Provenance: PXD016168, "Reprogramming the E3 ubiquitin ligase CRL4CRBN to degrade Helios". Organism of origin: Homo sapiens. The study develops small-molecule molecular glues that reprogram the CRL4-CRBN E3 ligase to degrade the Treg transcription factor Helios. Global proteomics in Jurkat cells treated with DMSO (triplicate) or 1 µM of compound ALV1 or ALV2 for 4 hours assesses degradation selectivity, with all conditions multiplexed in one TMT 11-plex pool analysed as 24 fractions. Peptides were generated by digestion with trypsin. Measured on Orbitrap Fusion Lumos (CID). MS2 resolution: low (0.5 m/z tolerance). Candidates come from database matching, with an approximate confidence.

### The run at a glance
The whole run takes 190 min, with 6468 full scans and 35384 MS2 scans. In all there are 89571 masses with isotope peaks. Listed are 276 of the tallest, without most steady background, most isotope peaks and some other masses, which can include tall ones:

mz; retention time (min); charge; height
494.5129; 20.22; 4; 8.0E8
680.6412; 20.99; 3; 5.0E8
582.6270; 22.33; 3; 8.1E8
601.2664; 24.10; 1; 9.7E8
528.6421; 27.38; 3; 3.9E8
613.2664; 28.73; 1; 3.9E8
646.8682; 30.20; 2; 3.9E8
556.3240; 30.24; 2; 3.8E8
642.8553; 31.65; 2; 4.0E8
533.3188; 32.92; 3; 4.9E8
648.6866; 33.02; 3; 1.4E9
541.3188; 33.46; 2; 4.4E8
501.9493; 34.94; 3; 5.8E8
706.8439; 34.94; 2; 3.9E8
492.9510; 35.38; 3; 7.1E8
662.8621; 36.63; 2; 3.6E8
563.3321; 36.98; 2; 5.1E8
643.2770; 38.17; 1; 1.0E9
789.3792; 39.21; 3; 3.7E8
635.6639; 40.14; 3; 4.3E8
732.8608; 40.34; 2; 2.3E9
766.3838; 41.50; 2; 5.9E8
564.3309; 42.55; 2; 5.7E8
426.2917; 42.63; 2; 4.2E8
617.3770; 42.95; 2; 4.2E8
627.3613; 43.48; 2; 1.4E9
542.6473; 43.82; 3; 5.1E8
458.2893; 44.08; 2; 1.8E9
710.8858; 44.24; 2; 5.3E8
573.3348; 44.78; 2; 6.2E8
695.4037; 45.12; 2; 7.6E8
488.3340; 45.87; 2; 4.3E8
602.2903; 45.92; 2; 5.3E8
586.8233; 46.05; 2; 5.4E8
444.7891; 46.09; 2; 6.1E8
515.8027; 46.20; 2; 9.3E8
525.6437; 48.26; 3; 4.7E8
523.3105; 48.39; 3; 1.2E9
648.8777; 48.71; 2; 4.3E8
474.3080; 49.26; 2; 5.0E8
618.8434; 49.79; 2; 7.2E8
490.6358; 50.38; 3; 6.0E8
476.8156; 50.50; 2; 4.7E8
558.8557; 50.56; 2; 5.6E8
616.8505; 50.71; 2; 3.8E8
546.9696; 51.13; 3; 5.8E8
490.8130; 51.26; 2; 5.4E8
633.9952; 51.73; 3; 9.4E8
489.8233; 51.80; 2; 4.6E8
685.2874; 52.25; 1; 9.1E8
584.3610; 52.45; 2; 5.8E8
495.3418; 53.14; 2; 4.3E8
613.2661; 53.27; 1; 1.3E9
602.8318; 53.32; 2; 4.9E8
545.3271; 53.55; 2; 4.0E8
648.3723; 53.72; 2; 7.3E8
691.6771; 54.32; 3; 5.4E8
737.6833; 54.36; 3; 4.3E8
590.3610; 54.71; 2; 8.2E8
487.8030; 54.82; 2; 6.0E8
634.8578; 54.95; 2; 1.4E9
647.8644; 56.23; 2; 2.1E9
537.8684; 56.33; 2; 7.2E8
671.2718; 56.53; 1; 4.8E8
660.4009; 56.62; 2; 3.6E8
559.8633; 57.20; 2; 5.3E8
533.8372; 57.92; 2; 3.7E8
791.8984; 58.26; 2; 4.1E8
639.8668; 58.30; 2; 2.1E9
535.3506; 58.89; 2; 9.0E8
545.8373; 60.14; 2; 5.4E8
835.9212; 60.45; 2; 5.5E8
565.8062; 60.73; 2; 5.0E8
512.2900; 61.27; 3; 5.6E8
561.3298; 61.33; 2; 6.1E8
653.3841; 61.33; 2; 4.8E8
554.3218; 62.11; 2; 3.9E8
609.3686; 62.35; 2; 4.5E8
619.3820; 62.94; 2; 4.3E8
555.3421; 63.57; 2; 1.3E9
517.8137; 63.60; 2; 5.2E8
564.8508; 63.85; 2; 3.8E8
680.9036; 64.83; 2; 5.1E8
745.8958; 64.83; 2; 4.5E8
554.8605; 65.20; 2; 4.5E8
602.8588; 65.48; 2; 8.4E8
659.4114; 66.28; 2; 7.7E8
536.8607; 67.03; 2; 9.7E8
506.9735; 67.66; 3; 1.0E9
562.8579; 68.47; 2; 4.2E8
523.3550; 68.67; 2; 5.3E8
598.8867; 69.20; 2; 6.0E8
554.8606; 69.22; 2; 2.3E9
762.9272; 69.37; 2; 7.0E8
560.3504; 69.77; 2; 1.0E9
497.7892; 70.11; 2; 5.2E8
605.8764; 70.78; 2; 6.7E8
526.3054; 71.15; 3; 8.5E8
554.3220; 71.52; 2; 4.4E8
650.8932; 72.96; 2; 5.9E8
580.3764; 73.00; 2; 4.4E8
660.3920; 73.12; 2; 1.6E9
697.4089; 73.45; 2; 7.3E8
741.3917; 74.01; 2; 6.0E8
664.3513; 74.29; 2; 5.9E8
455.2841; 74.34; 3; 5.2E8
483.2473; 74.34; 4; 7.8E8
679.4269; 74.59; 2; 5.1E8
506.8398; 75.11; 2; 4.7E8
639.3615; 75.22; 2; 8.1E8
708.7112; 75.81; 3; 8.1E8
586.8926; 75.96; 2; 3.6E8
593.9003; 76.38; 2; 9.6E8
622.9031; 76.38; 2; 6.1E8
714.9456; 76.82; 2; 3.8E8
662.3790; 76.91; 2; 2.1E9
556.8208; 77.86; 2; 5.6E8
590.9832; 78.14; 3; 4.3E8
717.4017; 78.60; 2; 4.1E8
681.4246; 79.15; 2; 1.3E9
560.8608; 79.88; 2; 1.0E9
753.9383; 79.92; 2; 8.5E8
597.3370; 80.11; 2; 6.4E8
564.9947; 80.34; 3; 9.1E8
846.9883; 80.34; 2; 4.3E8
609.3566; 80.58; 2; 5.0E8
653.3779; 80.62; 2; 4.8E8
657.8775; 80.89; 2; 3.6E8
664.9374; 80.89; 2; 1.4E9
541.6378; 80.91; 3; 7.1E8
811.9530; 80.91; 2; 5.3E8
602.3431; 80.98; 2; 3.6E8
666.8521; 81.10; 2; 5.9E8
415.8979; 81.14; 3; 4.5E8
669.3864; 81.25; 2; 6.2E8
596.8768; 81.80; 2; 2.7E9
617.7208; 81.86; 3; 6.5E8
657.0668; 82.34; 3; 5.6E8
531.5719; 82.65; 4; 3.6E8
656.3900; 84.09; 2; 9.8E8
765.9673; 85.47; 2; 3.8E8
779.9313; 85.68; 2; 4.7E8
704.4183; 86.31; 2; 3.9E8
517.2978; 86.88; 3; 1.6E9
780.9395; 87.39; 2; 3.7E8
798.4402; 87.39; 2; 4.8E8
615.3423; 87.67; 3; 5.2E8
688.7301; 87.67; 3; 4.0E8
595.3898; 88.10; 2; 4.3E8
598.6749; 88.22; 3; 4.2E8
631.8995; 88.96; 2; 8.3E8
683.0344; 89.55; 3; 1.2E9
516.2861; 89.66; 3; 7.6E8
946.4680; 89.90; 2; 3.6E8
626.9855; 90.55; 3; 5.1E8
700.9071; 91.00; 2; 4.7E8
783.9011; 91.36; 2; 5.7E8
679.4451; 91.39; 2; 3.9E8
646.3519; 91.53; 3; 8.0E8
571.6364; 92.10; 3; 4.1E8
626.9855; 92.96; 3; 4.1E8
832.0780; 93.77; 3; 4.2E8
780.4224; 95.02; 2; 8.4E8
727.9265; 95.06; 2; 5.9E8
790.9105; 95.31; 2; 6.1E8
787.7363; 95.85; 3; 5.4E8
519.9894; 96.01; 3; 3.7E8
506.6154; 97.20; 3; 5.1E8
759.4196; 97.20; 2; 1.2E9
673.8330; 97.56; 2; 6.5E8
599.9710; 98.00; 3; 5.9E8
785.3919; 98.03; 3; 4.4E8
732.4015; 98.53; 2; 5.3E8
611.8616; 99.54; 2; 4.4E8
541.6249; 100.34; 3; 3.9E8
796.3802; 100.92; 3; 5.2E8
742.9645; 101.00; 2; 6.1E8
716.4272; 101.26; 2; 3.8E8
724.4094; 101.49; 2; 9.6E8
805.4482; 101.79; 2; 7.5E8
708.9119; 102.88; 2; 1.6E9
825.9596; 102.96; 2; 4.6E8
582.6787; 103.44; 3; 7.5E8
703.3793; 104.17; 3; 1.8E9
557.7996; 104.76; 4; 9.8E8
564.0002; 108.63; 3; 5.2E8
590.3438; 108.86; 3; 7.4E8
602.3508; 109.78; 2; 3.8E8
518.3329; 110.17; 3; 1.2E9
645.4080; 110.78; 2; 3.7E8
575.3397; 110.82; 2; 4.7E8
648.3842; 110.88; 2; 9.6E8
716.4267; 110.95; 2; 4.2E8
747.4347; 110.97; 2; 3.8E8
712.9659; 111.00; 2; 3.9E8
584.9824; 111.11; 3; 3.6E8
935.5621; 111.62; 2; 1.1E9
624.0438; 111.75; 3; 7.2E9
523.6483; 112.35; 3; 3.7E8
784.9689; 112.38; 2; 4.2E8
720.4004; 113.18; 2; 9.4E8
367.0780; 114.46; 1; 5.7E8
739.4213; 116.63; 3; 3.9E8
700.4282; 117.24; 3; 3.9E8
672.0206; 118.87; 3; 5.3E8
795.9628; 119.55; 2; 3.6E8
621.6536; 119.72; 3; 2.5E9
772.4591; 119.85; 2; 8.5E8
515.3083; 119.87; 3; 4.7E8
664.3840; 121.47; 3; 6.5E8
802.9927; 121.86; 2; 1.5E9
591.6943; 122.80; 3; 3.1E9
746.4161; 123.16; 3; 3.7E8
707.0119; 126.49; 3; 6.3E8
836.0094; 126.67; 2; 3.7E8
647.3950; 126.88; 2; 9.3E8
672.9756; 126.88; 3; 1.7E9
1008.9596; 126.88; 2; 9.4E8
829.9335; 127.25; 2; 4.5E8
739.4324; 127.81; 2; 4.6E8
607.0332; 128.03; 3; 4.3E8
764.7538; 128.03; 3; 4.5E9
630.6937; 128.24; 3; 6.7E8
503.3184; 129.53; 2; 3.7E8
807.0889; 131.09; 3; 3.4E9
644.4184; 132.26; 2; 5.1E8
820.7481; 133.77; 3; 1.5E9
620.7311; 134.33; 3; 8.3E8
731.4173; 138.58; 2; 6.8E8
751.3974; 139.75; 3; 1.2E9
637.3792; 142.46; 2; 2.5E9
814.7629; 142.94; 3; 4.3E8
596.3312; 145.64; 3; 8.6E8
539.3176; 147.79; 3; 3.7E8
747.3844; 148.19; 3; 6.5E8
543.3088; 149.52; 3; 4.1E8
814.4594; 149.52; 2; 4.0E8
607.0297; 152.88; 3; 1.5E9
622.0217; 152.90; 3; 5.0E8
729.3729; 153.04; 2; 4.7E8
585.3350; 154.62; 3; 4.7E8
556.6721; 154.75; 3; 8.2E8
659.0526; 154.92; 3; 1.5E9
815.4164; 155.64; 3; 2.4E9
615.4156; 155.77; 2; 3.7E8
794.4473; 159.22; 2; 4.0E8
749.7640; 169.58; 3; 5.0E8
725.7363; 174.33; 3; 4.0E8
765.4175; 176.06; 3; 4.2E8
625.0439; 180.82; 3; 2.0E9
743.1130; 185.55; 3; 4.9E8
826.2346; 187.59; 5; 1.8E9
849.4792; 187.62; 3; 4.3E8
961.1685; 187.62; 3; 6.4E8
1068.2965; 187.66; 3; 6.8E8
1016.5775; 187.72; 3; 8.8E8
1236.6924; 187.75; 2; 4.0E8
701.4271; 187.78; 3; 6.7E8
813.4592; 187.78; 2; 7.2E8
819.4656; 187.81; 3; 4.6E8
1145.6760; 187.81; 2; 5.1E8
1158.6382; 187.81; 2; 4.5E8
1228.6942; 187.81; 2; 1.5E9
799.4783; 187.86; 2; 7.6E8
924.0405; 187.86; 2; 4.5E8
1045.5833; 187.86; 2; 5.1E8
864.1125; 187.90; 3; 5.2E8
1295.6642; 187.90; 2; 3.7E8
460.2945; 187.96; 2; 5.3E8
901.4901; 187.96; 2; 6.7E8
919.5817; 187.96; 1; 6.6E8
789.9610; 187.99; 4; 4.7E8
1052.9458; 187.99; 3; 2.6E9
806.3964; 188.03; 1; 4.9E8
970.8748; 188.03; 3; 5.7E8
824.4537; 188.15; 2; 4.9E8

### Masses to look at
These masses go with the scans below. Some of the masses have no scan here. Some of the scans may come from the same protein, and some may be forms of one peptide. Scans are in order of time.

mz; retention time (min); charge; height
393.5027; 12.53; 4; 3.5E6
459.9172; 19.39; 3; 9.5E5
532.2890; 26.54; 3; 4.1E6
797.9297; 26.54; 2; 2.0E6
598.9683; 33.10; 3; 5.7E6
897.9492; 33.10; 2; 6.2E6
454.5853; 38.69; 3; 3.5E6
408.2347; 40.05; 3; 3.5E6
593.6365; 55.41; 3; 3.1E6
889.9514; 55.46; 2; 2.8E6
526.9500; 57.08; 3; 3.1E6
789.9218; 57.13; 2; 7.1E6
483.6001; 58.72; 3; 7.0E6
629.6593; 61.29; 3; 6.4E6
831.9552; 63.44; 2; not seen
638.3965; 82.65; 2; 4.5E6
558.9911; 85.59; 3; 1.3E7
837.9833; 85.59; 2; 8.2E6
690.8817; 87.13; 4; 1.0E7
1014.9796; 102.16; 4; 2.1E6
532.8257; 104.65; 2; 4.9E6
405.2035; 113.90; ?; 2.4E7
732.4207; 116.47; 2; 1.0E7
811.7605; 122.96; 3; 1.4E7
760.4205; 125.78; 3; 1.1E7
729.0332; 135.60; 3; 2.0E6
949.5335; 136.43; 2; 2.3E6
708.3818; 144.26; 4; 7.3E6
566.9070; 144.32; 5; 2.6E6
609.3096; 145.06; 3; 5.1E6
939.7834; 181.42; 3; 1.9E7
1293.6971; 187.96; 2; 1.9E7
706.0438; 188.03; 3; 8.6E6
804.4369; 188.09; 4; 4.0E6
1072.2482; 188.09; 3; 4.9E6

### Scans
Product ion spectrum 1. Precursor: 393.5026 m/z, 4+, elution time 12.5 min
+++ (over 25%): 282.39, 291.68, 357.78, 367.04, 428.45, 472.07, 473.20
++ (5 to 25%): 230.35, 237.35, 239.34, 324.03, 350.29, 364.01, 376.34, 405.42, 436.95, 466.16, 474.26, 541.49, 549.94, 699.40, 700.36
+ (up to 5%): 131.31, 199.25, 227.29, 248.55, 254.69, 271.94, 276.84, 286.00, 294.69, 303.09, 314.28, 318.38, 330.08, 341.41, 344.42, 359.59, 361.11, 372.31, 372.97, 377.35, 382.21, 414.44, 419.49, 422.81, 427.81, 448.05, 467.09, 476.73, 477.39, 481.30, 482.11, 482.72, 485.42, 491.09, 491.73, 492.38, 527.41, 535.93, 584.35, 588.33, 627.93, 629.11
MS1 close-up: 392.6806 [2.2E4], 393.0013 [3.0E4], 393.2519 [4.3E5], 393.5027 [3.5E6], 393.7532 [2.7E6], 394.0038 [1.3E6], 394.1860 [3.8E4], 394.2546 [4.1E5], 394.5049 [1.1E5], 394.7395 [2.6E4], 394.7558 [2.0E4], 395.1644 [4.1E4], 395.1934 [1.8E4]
Assignment: (tmt)-RK(tmt)EPEPK(tmt), 0.65
Marked peaks: y(2)^2+ 237.35, y(4)^2+ 350.29, b(5)^3+ 367.04, y(1) 376.34, y(1) iso1 377.35, b(3)^2+ 436.95, y(2) 473.20, y(2) iso1 474.26, b(5)^2+ 549.94, y(4) 699.40, y(4) iso1 700.36

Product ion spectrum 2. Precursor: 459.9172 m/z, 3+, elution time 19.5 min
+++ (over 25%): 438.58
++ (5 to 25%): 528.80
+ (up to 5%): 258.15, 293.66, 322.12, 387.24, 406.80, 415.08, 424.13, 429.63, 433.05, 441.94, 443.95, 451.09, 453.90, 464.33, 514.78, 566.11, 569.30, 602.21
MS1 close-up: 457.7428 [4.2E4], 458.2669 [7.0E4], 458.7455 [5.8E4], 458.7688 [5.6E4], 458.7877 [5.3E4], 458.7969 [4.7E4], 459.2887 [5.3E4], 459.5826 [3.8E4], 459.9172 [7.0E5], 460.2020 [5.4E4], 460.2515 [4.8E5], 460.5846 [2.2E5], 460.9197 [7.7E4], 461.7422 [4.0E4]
Assignment: (tmt)-RAEILDEM(ox)R, 0.99
Marked peaks: b(3)^2+ 293.66, y(2) 322.12, y(3) 451.09, precursor-18^3+ 453.90, b(6)^2+ 464.33, b(7)^2+ 528.80

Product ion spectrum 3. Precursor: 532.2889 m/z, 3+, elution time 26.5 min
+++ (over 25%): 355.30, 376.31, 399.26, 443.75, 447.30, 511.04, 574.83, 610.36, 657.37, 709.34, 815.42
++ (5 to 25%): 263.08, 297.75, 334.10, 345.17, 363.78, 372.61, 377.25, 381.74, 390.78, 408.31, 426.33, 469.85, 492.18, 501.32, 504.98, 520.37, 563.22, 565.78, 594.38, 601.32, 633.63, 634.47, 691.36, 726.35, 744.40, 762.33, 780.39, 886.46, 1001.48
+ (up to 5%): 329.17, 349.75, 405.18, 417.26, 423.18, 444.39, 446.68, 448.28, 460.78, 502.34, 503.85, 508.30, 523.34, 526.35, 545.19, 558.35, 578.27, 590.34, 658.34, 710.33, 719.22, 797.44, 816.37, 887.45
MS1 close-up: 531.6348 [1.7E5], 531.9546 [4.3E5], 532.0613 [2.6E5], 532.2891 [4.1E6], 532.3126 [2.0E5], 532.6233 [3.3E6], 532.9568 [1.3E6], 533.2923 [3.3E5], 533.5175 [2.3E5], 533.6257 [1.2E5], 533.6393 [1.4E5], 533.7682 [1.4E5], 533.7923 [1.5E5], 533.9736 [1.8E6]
Assignment: (tmt)-AAEGVSAADM(ox)AK(tmt), 0.99
Marked peaks: y(3)^2+ 297.75, y(4)^2+ 355.30, b(6)-18^2+ 363.78, b(6)^2+ 372.61, y(1) 376.31, y(1) iso1 377.25, y(5)^2+ 390.78, b(7)-18^2+ 399.26, b(7)^2+ 408.31, y(6)-18^2+ 417.26, y(6)^2+ 426.33, b(8)^2+ 443.75, y(2) 447.30, y(2) iso1 448.28, y(7)-18^2+ 460.78, y(7)^2+ 469.85, b(3) 501.32, b(3) iso1 502.34, b(4) 558.35, b(10)-18^2+ 565.78, b(10)^2+ 574.83, y(3) 594.38, b(11)-18^2+ 601.32, b(11)^2+ 610.36, b(5) 657.37, b(5) iso1 658.34, y(4)-18 691.36, y(4) 709.34, y(4) iso1 710.33, b(6)-18 726.35, b(6) 744.40, y(5)-18 762.33, y(5) 780.39, b(7)-18 797.44, b(7) 815.42, b(7) iso1 816.37, b(8) 886.46, b(8) iso1 887.45, b(9) 1001.48

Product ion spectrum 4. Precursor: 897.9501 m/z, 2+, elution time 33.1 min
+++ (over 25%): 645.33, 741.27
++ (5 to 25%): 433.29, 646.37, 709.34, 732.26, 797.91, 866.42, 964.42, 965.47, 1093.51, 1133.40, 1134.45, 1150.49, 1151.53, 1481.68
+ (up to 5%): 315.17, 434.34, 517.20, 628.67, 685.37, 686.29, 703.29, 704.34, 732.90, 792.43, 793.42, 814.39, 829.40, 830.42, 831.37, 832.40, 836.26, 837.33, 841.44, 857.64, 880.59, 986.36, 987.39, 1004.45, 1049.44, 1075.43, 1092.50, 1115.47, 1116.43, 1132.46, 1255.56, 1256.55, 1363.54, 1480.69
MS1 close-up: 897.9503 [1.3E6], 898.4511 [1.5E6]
Assignment: NSLPQYQATM(ox)PDGK(tmt), 0.99
Marked peaks: b(3) 315.17, y(2) 433.29, y(2) iso1 434.34, y(4) 645.33, y(4) iso1 646.37, b(6)-17 686.29, b(6) 703.29, b(6) iso1 704.34, y(11)^2+ 741.27, y(5) 792.43, b(7)-17 814.39, y(7) 964.42, y(8) 1092.50, b(10)-18 1132.46, b(10)-17 1133.40, b(10)-17 iso1 1134.45, b(10) 1150.49, y(9) 1255.56, y(11) 1480.69

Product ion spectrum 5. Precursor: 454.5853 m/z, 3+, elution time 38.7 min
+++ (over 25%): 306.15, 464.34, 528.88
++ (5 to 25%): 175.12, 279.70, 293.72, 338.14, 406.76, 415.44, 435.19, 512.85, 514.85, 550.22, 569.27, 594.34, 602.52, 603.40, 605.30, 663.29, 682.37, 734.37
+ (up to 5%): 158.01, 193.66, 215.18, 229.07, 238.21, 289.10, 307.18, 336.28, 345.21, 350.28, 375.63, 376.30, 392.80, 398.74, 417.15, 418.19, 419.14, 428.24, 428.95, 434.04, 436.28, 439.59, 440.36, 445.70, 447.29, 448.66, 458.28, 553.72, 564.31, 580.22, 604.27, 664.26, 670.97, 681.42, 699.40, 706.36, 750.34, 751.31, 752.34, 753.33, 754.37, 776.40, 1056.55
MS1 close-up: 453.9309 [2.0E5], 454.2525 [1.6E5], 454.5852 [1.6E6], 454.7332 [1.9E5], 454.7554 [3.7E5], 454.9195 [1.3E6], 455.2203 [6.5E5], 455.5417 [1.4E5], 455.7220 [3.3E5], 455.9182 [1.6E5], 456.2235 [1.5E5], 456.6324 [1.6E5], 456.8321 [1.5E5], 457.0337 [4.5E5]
Compared with scan 2, the neutral mass is about 16.00 Da lighter. The peaks in common include that scan's b(3)^2+, b(6)^2+ and b(7)^2+. Moved by the same mass: that scan's y(2) to 306.15, y(3) to 435.19.
Assignment: (tmt)-RAEILDEMR, 0.99
Marked peaks: y(1)-17 158.01, y(1) 175.12, y(2)-17 289.10, b(3)^2+ 293.72, y(2) 306.15, b(4)^2+ 350.28, b(5)^2+ 406.76, y(3) 435.19, y(3) iso1 436.28, b(2)-17 440.36, b(6)^2+ 464.34, b(7)^2+ 528.88, y(4) 550.22, b(3)-17 569.27, b(8)^2+ 594.34, y(5) 663.29, y(5) iso1 664.26, b(4)-17 682.37, b(4) 699.40, y(6) 776.40, b(7) 1056.55

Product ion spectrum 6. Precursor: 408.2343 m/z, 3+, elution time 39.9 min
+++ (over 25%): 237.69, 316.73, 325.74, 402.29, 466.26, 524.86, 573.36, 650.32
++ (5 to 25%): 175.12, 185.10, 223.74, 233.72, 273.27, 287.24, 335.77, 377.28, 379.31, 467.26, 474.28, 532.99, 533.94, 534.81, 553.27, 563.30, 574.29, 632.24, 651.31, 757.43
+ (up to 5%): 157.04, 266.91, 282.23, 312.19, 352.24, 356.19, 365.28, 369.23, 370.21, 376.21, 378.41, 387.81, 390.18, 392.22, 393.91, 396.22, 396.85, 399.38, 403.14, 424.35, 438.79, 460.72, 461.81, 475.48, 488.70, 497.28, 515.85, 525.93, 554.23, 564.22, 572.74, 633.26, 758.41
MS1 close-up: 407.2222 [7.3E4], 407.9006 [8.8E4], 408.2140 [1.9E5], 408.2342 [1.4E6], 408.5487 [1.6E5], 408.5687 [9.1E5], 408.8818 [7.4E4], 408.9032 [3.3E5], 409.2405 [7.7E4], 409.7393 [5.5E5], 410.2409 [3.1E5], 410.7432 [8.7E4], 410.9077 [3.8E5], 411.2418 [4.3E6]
Assignment: (tmt)-FPVPSPGHR, 0.99
Marked peaks: y(1) 175.12, y(4)^2+ 233.72, b(2)^2+ 237.69, y(6)^2+ 325.74, b(4)^2+ 335.77, y(3) 369.23, y(3) iso1 370.21, b(1) 377.28, b(1) iso1 378.41, b(5)^2+ 379.31, precursor-18^3+ 402.29, y(4) 466.26, y(4) iso1 467.26, b(2) 474.28, b(8)^2+ 524.86, y(5) 553.27, y(5) iso1 554.23, b(3) 573.36, b(3) iso1 574.29, y(6) 650.32, y(6) iso1 651.31, b(5) 757.43, b(5) iso1 758.41

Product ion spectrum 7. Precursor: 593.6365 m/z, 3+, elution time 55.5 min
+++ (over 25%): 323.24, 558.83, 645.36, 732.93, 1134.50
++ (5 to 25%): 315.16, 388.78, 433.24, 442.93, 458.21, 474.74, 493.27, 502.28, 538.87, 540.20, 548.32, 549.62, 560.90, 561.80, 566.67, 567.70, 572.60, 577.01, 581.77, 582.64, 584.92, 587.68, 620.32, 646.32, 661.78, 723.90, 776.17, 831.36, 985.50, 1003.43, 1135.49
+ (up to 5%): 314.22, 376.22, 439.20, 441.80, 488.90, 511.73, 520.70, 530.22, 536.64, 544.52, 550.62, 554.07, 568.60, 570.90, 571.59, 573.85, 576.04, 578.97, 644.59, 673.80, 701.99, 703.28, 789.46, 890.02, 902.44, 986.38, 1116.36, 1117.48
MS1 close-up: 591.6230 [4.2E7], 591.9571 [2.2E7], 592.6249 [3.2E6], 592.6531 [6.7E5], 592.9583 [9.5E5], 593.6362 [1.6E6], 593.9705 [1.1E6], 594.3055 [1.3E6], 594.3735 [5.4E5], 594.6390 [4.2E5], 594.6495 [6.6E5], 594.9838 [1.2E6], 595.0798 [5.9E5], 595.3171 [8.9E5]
Relative to scan 4, this peptide measures about 16.00 Da lighter. The peaks in common include scan 4's b(3), b(6), y(2) and y(4). Moved by the same mass, divided by the ion's charge: scan 4's b(10) to 1134.50, y(11)^2+ to 732.93.
Assignment: NSLPQYQATMPDGK(tmt), 0.99
Marked peaks: b(3) 315.16, y(4)^2+ 323.24, y(1) 376.22, y(5)^2+ 388.78, y(2) 433.24, y(6)^2+ 439.20, y(7)^2+ 474.74, b(9)-18^2+ 493.27, b(9)^2+ 502.28, y(8)^2+ 538.87, b(5) 540.20, y(3) 548.32, b(10)-18^2+ 558.83, b(10)^2+ 567.70, y(9)^2+ 620.32, y(4) 645.36, y(4) iso1 646.32, b(12)^2+ 673.80, b(6) 703.28, y(11)^2+ 732.93, y(12)^2+ 789.46, b(7) 831.36, b(8) 902.44, b(9)-18 985.50, b(9)-18 iso1 986.38, b(9) 1003.43, b(10) 1134.50, b(10) iso1 1135.49

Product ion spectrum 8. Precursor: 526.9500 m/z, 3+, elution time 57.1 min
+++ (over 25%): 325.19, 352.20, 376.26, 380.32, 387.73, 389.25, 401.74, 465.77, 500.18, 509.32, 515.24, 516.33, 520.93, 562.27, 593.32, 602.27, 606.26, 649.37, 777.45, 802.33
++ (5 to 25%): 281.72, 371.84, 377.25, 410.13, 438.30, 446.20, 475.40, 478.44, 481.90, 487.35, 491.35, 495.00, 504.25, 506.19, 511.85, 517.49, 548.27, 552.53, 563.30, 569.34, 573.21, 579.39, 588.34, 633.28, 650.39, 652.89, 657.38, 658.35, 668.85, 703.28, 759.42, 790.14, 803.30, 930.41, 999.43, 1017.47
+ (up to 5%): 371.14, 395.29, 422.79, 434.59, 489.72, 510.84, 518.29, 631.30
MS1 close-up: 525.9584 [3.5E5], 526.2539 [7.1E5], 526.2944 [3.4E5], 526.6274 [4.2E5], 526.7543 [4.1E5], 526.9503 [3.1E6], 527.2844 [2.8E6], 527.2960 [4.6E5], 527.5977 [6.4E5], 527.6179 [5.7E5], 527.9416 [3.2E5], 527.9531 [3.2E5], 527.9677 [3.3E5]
Assignment: (tmt)-GM(ox)GDPVQSWK(tmt), 0.99
Marked peaks: y(2)^2+ 281.72, y(3)^2+ 325.19, b(5)^2+ 352.20, y(1) 376.26, y(1) iso1 377.25, y(4)^2+ 389.25, b(6)^2+ 401.74, b(7)^2+ 465.77, y(6)-18^2+ 478.44, y(6)^2+ 487.35, b(3) 491.35, b(8)-18^2+ 500.18, b(8)^2+ 509.32, precursor-18^3+ 520.93, y(2) 562.27, y(2) iso1 563.30, y(8)^2+ 573.21, b(4)-18 588.34, b(9)-18^2+ 593.32, b(9)^2+ 602.27, b(4) 606.26, y(3)-18 631.30, y(3) 649.37, y(3) iso1 650.39, b(5) 703.28, y(4)-18 759.42, y(4) 777.45, b(6) 802.33, b(6) iso1 803.30, b(7) 930.41, b(8)-18 999.43, b(8) 1017.47

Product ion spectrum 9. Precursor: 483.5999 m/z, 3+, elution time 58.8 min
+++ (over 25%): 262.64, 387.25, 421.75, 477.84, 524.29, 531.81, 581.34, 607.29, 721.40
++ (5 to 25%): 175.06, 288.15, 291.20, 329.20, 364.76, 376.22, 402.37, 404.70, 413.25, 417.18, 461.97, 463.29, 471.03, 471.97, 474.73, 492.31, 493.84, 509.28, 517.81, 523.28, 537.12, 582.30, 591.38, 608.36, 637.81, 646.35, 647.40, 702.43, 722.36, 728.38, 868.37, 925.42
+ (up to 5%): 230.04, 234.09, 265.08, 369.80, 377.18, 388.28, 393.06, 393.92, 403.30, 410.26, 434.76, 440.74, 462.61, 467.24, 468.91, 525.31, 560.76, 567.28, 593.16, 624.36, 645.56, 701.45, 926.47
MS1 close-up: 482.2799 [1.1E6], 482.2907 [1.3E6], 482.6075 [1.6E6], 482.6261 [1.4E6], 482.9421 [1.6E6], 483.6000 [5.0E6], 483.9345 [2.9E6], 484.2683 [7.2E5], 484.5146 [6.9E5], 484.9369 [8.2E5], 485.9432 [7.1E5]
Assignment: (tmt)-VYDNFGHVIR, 0.99
Marked peaks: y(1) 175.06, y(4)^2+ 262.64, y(2) 288.15, y(5)^2+ 291.20, b(1) 329.20, y(6)^2+ 364.76, y(3) 387.25, y(3) iso1 388.28, y(7)^2+ 421.75, b(5)^2+ 434.76, b(6)^2+ 463.29, precursor-18^3+ 477.84, b(2) 492.31, y(4) 524.29, y(4) iso1 525.31, b(7)^2+ 531.81, y(9)^2+ 560.76, y(5) or b(8)^2+ 581.34, b(3) 607.29, b(3) iso1 608.36, b(9)^2+ 637.81, b(4) 721.40, b(4) iso1 722.36, y(6) 728.38, b(5) 868.37, b(6) 925.42, b(6) iso1 926.47

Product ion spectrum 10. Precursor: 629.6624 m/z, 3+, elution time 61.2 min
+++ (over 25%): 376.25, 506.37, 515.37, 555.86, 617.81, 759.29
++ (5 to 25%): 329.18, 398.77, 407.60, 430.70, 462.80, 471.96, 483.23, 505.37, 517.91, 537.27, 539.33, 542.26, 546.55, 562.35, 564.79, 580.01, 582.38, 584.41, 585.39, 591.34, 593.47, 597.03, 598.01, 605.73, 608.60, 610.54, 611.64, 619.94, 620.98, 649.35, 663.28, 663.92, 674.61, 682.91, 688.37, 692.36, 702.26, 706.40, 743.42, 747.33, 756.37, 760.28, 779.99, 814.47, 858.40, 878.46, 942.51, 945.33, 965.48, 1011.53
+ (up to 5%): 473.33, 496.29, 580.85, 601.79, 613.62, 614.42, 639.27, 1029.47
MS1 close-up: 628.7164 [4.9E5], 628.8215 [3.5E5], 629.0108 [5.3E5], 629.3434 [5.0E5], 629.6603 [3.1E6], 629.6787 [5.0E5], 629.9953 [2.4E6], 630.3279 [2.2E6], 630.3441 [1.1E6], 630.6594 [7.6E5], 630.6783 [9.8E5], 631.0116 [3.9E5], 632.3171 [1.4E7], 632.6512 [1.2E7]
Assignment: (tmt)-VSEFSVSSEGSGEK(tmt), 0.99
Marked peaks: b(1) 329.18, y(1) 376.25, b(7)^2+ 483.23, y(8)-18^2+ 496.29, y(2) or y(8)^2+ 505.37, b(8)-18^2+ 517.91, y(3) 562.35, b(9)-18^2+ 582.38, b(9)^2+ 591.34, b(10)^2+ 619.94, y(4) 649.35, b(12)-18^2+ 682.91, y(5)-18 688.37, b(4) 692.36, y(5) 706.40, b(13)-18^2+ 747.33, b(13)^2+ 756.37, y(13)^2+ 779.99, b(6) 878.46, b(7) 965.48

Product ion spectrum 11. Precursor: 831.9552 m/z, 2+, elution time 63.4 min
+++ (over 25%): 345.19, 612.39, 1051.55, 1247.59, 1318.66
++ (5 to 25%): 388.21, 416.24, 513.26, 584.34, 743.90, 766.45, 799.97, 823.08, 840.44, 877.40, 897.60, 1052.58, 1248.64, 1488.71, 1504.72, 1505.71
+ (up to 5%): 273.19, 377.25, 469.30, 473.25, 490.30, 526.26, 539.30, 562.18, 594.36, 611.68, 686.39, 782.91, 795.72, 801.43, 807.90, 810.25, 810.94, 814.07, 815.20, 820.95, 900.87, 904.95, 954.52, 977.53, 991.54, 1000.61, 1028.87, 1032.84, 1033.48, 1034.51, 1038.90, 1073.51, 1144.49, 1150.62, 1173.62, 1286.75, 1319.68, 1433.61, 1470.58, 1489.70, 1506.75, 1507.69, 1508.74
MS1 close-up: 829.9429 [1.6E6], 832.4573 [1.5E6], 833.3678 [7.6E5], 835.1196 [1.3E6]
Assignment: (tmt)-DAPVPGGPGPVLSDR, 0.99
Marked peaks: y(2)-17 273.19, b(1) 345.19, y(3) 377.25, a(2) 388.21, b(2) 416.24, y(4)-17 473.25, y(4) 490.30, b(3) 513.26, y(11)^2+ 526.26, a(4) 584.34, b(4)-18 594.36, b(4) 612.39, y(6) 686.39, b(6) 766.45, precursor-18^2+ 823.08, y(8) 840.44, y(9) 897.60, y(10) 954.52, b(9) 977.53, y(11)-18 1033.48, y(11)-17 1034.51, y(11) 1051.55, y(11) iso1 1052.58, y(12) 1150.62, b(11) 1173.62, y(13) 1247.59, y(13) iso1 1248.64, b(12) 1286.75, y(14) 1318.66, y(14) iso1 1319.68, b(14) 1488.71, b(14) iso1 1489.70

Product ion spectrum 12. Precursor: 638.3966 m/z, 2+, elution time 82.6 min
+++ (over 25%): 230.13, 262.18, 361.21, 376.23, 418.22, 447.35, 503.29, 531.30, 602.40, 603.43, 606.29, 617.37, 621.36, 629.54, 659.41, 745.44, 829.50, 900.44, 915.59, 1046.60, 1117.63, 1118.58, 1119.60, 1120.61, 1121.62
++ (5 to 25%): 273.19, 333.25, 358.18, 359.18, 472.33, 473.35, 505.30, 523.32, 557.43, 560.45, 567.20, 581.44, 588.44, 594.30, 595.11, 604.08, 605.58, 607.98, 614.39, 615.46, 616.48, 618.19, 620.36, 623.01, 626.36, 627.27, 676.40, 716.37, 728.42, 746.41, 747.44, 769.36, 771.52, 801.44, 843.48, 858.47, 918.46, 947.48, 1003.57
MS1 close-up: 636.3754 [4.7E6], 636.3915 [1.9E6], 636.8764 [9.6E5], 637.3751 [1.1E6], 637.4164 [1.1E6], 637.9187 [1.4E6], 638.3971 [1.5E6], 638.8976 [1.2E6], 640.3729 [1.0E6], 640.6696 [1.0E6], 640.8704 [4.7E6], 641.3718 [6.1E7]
Assignment: (tmt)-MGIQGLAK(tmt), 0.99
Marked peaks: a(1) 333.25, y(1)-18 358.18, b(1) 361.21, y(1) 376.23, b(2) 418.22, y(2) 447.35, a(3) 503.29, b(3) 531.30, y(3) 560.45, y(4) 617.37, y(4) iso1 618.19, precursor-18^2+ 629.54, b(4) 659.41, b(5) 716.37, y(5)-17 728.42, y(5) 745.44, y(5) iso1 746.41, a(6) 801.44, b(6) 829.50, y(6) 858.47, b(7) 900.44, y(7) 915.59

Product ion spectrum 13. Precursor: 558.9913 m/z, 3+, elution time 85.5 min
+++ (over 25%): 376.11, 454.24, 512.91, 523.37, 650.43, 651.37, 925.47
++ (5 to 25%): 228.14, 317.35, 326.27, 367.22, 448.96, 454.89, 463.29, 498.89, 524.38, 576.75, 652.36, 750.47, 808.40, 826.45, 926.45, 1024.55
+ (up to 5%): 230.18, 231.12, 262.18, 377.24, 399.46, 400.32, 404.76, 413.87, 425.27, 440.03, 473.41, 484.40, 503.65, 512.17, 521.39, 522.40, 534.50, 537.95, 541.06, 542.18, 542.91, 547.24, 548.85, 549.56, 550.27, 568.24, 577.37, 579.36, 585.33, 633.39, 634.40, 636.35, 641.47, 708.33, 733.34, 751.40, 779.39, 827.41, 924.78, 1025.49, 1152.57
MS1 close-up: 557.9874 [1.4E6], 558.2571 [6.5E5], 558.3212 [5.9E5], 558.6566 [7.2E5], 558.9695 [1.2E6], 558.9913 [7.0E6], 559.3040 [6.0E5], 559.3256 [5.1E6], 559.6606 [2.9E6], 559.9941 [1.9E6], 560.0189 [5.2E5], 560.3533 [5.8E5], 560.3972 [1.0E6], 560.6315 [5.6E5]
Assignment: (tmt)-MRGFGFVQFK(tmt), 0.99
Marked peaks: y(3)-18^2+ 317.35, y(3)^2+ 326.27, y(1) or y(4)^2+ 376.11, b(6)-18^2+ 454.24, b(6)^2+ 463.29, b(7)^2+ 512.91, y(2) 523.37, y(2) iso1 524.38, b(8)^2+ 576.75, y(3)-17 634.40, b(9)^2+ 650.43, y(3) 651.37, y(3) iso1 652.36, y(4) 750.47, y(4) iso1 751.40, b(6) 925.47, b(6) iso1 926.45, b(7) 1024.55, b(7) iso1 1025.49, b(8) 1152.57

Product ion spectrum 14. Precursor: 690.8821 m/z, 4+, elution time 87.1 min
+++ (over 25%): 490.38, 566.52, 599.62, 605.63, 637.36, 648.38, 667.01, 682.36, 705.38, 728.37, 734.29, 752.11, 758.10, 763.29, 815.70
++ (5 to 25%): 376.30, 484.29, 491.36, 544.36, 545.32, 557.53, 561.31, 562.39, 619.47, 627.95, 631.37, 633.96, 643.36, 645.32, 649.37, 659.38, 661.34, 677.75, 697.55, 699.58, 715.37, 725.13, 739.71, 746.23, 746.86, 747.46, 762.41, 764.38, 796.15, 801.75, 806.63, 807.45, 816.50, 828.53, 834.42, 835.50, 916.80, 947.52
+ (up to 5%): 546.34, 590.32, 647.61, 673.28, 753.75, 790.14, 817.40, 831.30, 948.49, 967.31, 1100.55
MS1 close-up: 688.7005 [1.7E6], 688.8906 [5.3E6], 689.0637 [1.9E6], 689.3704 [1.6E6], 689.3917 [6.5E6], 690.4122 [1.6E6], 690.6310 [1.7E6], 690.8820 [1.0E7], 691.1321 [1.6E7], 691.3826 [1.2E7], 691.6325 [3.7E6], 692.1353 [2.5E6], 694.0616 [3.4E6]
Assignment: (tmt)-TVDLGLTGNHGVVHPSLADSANK(tmt), 0.99
Marked peaks: y(1) 376.30, y(2) 490.38, y(2) iso1 491.36, y(3)-17 or b(14)^3+ 544.36, b(3) 545.32, b(3) iso1 546.34, y(3) 561.31, y(3) iso1 562.39, y(9)^2+ 566.52, b(10)^2+ 619.47, y(4)-17 631.37, y(4) 648.38, y(4) iso1 649.37, b(18)^3+ 667.01, b(19)^3+ 705.38, b(5) 715.37, y(12)^2+ or b(20)^3+ 734.29, y(20)^3+ 739.71, b(13)^2+ 746.86, y(13)^2+ 762.41, y(5) 763.29, y(5) iso1 764.38, b(14)^2+ 815.70, b(6) 828.53, y(6) 834.42, y(6) iso1 835.50, y(7) 947.52, y(7) iso1 948.49

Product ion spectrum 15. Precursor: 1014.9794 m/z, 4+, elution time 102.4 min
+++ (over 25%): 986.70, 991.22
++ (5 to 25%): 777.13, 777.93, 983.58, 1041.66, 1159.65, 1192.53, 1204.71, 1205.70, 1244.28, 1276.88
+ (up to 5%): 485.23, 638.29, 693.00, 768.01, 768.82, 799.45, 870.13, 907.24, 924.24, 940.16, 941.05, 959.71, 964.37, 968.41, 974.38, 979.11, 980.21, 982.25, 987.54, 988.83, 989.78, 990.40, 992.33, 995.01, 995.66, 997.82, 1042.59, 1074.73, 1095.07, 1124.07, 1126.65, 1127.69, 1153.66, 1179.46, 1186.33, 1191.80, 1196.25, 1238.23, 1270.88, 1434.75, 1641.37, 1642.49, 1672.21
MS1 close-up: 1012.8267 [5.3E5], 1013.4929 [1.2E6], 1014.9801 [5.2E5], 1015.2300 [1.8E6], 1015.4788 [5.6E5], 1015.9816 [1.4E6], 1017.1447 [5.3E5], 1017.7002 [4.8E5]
Assignment: (tmt)-SPAPPPPAVFPAARPEPGDGLSS(ph)PAGGSYETGDRDDGR, 0.45 / (tmt)-APQEVEEDDGRSGAGEDPPMPASRGSYHLDWDK(tmt), 0.30 / (tmt)-SPAPPPPAVFPAARPEPGDGLS(ph)SPAGGSYETGDRDDGR, 0.05
Marked peaks (best match): b(3) 485.23, y(15)^2+ 777.13, y(19)-98^2+ 940.16, b(18)^2+ 983.58, y(19)^2+ 988.83, b(23)-18^2+ 1244.28

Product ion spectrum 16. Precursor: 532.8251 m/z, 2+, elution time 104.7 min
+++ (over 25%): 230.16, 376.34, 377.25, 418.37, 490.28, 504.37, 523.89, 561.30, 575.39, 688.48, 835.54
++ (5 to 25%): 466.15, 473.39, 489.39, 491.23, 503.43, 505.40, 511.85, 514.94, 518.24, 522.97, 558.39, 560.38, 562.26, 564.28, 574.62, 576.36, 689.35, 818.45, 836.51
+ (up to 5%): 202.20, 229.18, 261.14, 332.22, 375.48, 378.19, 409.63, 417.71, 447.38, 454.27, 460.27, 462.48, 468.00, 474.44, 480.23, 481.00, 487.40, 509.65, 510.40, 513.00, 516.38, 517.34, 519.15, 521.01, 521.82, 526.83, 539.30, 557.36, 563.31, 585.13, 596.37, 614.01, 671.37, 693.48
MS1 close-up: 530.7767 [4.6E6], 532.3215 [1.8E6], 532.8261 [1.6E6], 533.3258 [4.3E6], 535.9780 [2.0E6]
Assignment: not identified

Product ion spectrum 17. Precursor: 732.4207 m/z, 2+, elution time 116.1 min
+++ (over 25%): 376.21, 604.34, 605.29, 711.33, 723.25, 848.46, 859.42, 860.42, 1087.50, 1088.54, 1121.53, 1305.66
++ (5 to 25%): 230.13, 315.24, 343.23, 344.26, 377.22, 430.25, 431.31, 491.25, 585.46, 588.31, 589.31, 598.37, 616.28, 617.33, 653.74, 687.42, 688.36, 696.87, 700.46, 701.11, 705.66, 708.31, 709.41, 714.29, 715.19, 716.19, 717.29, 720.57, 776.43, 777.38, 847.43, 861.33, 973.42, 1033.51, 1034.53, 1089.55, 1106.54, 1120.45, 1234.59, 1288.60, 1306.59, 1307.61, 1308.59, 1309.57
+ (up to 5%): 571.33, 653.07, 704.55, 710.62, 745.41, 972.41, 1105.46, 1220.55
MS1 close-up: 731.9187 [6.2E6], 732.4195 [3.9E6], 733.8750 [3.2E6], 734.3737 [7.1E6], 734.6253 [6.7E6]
Assignment: no reliable match

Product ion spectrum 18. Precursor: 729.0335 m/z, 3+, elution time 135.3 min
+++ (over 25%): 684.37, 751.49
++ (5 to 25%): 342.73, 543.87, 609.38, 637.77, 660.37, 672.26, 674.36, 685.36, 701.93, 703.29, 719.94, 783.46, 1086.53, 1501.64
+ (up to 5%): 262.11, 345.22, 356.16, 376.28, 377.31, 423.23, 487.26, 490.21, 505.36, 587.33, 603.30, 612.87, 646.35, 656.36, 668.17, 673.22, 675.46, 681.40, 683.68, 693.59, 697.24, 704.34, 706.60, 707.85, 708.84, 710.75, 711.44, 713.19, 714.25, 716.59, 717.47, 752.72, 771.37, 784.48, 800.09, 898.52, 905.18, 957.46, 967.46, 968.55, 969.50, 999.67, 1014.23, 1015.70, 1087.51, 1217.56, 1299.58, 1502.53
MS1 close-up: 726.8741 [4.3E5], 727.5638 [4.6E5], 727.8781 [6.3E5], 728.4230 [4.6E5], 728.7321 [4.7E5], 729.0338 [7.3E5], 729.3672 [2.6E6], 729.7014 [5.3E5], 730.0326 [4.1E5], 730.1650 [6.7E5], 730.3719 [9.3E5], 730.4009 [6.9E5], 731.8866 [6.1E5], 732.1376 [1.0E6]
Assignment: (tmt)-MELGAPEEMGQVPPLDSR, 0.99
Marked peaks: y(2) 262.11, y(6)^2+ 342.73, b(8)^2+ 543.87, y(5) 587.33, b(3) 603.30, b(9)^2+ 609.38, b(10)^2+ 637.77, b(4) 660.37, y(6) 684.37, y(6) iso1 685.36, b(11)^2+ 701.93, b(12)^2+ 751.49, y(7) 783.46, y(7) iso1 784.48, b(15)^2+ 905.18, b(7) 957.46, y(9) 968.55, y(9) iso1 969.50, b(8) 1086.53, b(8) iso1 1087.51, b(9) 1217.56, b(12) 1501.64, b(12) iso1 1502.53

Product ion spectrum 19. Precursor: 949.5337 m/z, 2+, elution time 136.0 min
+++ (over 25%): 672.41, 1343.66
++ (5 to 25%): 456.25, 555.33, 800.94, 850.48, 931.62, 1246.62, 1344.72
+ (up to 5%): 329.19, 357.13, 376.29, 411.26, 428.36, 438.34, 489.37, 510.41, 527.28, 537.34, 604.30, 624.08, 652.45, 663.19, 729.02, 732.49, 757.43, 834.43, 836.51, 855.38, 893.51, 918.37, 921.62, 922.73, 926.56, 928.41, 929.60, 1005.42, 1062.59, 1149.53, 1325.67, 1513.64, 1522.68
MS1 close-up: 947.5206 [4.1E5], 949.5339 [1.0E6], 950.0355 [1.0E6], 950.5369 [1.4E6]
Assignment: VVVSGLPPSGSWQDLK(tmt), 0.99
Marked peaks: a(4) 357.13, y(1) 376.29, y(2) 489.37, a(6) 527.28, b(6)-18 537.34, b(6) 555.33, y(3) 604.30, y(10)^2+ 672.41, y(11)^2+ 729.02, y(12)^2+ 757.43, y(13)^2+ 800.94, b(9) 836.51, y(14)^2+ 850.48, b(10) 893.51, y(5) 918.37, y(6) 1005.42, y(7) 1062.59, y(9) 1246.62, y(10)-18 1325.67, y(10) 1343.66, y(10) iso1 1344.72, b(15) 1522.68

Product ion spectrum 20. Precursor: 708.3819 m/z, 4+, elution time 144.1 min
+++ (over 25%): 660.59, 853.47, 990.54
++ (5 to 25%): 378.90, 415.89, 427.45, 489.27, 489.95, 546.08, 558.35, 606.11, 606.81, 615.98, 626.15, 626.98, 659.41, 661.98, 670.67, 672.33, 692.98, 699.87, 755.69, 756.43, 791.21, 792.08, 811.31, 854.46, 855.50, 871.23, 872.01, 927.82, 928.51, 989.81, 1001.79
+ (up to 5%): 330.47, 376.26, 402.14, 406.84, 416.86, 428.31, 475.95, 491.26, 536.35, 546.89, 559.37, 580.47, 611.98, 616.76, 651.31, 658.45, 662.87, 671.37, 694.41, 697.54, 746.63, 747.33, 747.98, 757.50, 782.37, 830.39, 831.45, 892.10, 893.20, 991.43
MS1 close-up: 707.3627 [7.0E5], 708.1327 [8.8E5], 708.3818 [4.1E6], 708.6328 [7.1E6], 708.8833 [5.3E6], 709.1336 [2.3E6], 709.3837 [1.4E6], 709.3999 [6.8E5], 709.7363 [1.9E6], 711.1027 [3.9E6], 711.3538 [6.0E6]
Assignment: (tmt)-GGMMSHFLC(cam)AVAEK(tmt)PPPGEK(tmt), 0.99
Marked peaks: y(1) 376.26, b(6)^2+ 415.89, y(6)^2+ 427.45, b(7)^2+ 489.27, b(8)^2+ 546.08, b(4) or y(7)^2+ 606.11, b(9)^2+ 626.15, y(4) 659.41, y(10)^2+ 755.69, y(5) 756.43, y(5) iso1 757.50, y(11)^2+ 791.21, b(6) 830.39, y(6) 853.47, y(6) iso1 854.46, y(12)^2+ 871.23, y(13)^2+ 927.82, b(14)^2+ 989.81

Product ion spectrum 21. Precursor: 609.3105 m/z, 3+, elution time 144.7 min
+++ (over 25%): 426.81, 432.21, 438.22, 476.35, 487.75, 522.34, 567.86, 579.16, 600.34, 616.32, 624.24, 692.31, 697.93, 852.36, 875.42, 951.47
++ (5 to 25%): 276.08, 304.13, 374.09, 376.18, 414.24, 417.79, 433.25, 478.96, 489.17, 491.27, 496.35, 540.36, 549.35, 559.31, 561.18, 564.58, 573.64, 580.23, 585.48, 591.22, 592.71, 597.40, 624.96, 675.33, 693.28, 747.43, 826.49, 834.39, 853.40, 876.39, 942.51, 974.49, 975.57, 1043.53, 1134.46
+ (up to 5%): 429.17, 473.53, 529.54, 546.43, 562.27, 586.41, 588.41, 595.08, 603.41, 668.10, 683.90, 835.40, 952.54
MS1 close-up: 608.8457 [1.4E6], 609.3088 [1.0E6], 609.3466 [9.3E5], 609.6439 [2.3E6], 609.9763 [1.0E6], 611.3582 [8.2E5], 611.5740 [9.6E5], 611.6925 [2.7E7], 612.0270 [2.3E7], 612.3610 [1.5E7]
Assignment: (tmt)-ALSDMQVC(cam)LFQER, 0.99
Marked peaks: y(2) 304.13, b(2) 414.24, y(6)-18^2+ 417.79, y(6)^2+ 426.81, b(6)-18^2+ 429.17, y(3) 432.21, y(3) iso1 433.25, b(6)^2+ 438.22, y(7)^2+ 476.35, b(7)-18^2+ 478.96, b(7)^2+ 487.75, y(8)^2+ 540.36, y(4)-18 561.18, b(8)^2+ 567.86, y(4) 579.16, y(4) iso1 580.23, b(4) 616.32, b(9)^2+ 624.24, y(5)-17 675.33, y(5) 692.31, y(5) iso1 693.28, b(10)^2+ 697.93, b(5) 747.43, b(12)^2+ 826.49, y(6)-18 834.39, y(6) 852.36, y(6) iso1 853.40, b(6) 875.42, b(6) iso1 876.39, y(7) 951.47, y(7) iso1 952.54, b(7) 974.49, b(7) iso1 975.57, b(8) 1134.46

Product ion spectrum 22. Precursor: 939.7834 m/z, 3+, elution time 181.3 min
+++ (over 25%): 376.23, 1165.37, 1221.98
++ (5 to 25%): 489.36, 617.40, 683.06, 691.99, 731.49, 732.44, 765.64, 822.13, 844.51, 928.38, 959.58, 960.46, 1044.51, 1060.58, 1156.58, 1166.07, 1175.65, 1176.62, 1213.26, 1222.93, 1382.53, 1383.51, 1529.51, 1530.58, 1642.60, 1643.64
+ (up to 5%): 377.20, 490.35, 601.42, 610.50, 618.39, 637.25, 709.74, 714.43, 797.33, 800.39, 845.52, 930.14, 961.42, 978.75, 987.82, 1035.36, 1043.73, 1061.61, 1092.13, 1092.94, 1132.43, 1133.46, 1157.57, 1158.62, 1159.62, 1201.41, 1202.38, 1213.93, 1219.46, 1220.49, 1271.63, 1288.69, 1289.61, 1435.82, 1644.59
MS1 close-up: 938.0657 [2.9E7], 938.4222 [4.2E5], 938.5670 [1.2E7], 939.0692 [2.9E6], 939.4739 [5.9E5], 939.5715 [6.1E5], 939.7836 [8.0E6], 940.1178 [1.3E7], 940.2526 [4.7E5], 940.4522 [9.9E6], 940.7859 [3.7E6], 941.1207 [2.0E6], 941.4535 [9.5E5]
Assignment: (tmt)-EYDC(cam)YGDSYFIDTDLNQLK(tmt), 0.99
Marked peaks: y(1) 376.23, y(1) iso1 377.20, y(2) 489.36, y(2) iso1 490.35, y(3) 617.40, y(3) iso1 618.39, b(3) 637.25, b(9)-18^2+ 683.06, b(9)^2+ 691.99, y(4)-17 714.43, y(4) 731.49, y(4) iso1 732.44, b(10)^2+ 765.64, b(4) 797.33, b(11)^2+ 822.13, y(5) 844.51, y(5) iso1 845.52, y(6) 959.58, b(5) 960.46, b(5) iso1 961.42, y(7) 1060.58, y(7) iso1 1061.61, b(16)-18^2+ 1092.13, b(7) 1132.43, y(8)-17 1158.62, y(8)-17 iso1 1159.62, b(17)^2+ 1165.37, y(8) 1175.65, y(8) iso1 1176.62, b(8)-18 1201.41, b(8) 1219.46, b(8) iso1 1220.49, b(18)^2+ 1221.98, y(9) 1288.69, y(9) iso1 1289.61, b(9) 1382.53, b(9) iso1 1383.51, y(10) 1435.82, b(10) 1529.51, b(11) 1642.60

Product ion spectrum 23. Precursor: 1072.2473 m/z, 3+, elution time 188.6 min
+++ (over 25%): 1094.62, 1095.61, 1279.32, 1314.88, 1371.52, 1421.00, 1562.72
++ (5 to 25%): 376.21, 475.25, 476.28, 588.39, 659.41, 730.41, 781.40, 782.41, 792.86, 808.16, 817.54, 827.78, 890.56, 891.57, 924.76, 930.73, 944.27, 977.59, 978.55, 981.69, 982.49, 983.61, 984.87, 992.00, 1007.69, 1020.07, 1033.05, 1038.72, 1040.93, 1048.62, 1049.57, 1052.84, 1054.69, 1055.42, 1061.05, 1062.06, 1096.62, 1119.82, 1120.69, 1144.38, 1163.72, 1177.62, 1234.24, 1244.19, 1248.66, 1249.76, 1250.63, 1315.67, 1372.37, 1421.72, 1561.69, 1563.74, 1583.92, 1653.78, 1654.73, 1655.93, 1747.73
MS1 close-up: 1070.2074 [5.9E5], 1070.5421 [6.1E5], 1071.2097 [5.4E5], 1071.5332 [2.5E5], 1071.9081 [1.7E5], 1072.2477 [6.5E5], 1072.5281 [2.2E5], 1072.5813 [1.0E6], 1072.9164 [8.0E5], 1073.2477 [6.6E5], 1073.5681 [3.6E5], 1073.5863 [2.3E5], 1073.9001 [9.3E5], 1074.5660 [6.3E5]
Assignment: (tmt)-HLLSLMGIPYLDAPSEAEASC(cam)AALVK(tmt), 0.99
Marked peaks: y(1) 376.21, y(2) 475.25, y(3) 588.39, y(4) 659.41, y(5) 730.41, y(13)^2+ 781.40, b(13)^2+ 827.78, y(6) 890.56, y(6) iso1 891.57, b(6) 924.76, y(7) 977.59, y(7) iso1 978.55, b(7) 981.69, y(8) 1048.62, y(18)^2+ 1061.05, b(8) 1094.62, b(19)^2+ 1119.82, y(9) 1177.62, b(21)-18^2+ 1234.24, y(10) 1248.66, y(13) 1561.69, b(13) 1653.78, b(13) iso1 1654.73, y(15) 1747.73

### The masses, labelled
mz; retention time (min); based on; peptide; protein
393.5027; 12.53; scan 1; (tmt)-RK(tmt)EPEPK(tmt) (uncertain); FEN1, if the peptide is right
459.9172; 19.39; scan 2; (tmt)-RAEILDEM(ox)R; OAS3
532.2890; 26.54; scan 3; (tmt)-AAEGVSAADM(ox)AK(tmt); RBM28
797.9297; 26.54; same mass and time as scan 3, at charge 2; (tmt)-AAEGVSAADM(ox)AK(tmt); RBM28
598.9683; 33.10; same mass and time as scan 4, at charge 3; NSLPQYQATM(ox)PDGK(tmt); ZMYM2
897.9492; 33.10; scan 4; NSLPQYQATM(ox)PDGK(tmt); ZMYM2
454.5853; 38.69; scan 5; (tmt)-RAEILDEMR; OAS3
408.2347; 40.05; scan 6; (tmt)-FPVPSPGHR; WIPF1
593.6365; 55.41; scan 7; NSLPQYQATMPDGK(tmt); ZMYM2
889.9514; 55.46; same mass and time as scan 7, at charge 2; NSLPQYQATMPDGK(tmt); ZMYM2
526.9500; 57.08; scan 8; (tmt)-GM(ox)GDPVQSWK(tmt); OAS3
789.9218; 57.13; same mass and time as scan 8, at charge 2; (tmt)-GM(ox)GDPVQSWK(tmt); OAS3
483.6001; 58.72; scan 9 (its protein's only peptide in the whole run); (tmt)-VYDNFGHVIR; RTEL1 (rests on one peptide)
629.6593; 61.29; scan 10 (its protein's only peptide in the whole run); (tmt)-VSEFSVSSEGSGEK(tmt); UTP14C (rests on one peptide)
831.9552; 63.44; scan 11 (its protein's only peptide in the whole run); (tmt)-DAPVPGGPGPVLSDR; DENND4B (rests on one peptide)
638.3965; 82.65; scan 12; (tmt)-MGIQGLAK(tmt); FEN1
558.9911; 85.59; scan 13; (tmt)-MRGFGFVQFK(tmt); RBM28
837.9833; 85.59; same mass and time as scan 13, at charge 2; (tmt)-MRGFGFVQFK(tmt); RBM28
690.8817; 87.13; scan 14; (tmt)-TVDLGLTGNHGVVHPSLADSANK(tmt); ACAD9
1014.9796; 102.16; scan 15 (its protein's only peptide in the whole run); (tmt)-SPAPPPPAVFPAARPEPGDGLSS(ph)PAGGSYETGDRDDGR (only a guess); MEF2D, if the peptide is right (rests on one peptide)
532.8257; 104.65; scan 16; no label; -
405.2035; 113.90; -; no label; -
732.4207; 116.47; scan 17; no label; -
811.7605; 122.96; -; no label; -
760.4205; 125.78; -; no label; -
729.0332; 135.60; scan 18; (tmt)-MELGAPEEMGQVPPLDSR; TSC22D4
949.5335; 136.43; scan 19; VVVSGLPPSGSWQDLK(tmt); SRSF1
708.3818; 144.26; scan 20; (tmt)-GGMMSHFLC(cam)AVAEK(tmt)PPPGEK(tmt); LIG4
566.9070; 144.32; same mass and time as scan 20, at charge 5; (tmt)-GGMMSHFLC(cam)AVAEK(tmt)PPPGEK(tmt); LIG4
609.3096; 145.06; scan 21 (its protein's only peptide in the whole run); (tmt)-ALSDMQVC(cam)LFQER; CCDC77 (rests on one peptide)
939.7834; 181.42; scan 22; (tmt)-EYDC(cam)YGDSYFIDTDLNQLK(tmt); LIG4
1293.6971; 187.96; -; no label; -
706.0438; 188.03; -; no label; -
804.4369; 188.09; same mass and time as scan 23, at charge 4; (tmt)-HLLSLMGIPYLDAPSEAEASC(cam)AALVK(tmt); FEN1
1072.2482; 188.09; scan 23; (tmt)-HLLSLMGIPYLDAPSEAEASC(cam)AALVK(tmt); FEN1

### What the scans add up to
- Scans 2, 5 and 8: 2 peptides of 2'-5'-oligoadenylate synthase 3 (OAS3, Q9Y6K5). These scans cover residues 332-341 and 493-501 of its 1087 residues.
- Scans 3 and 13: 2 peptides of RNA-binding protein 28 (RBM28, Q9NW13). These scans cover residues 153-162 and 454-465 of its 759 residues.
- Scans 12 and 23: 2 peptides of Flap endonuclease 1 (FEN1, P39748). These scans cover residues 1-8 and 143-168 of its 380 residues. Scan 1 may belong here too.
- Scans 20 and 22: 2 peptides of DNA ligase 4 (LIG4, P49917). These scans cover residues 477-496 and 757-775 of its 911 residues.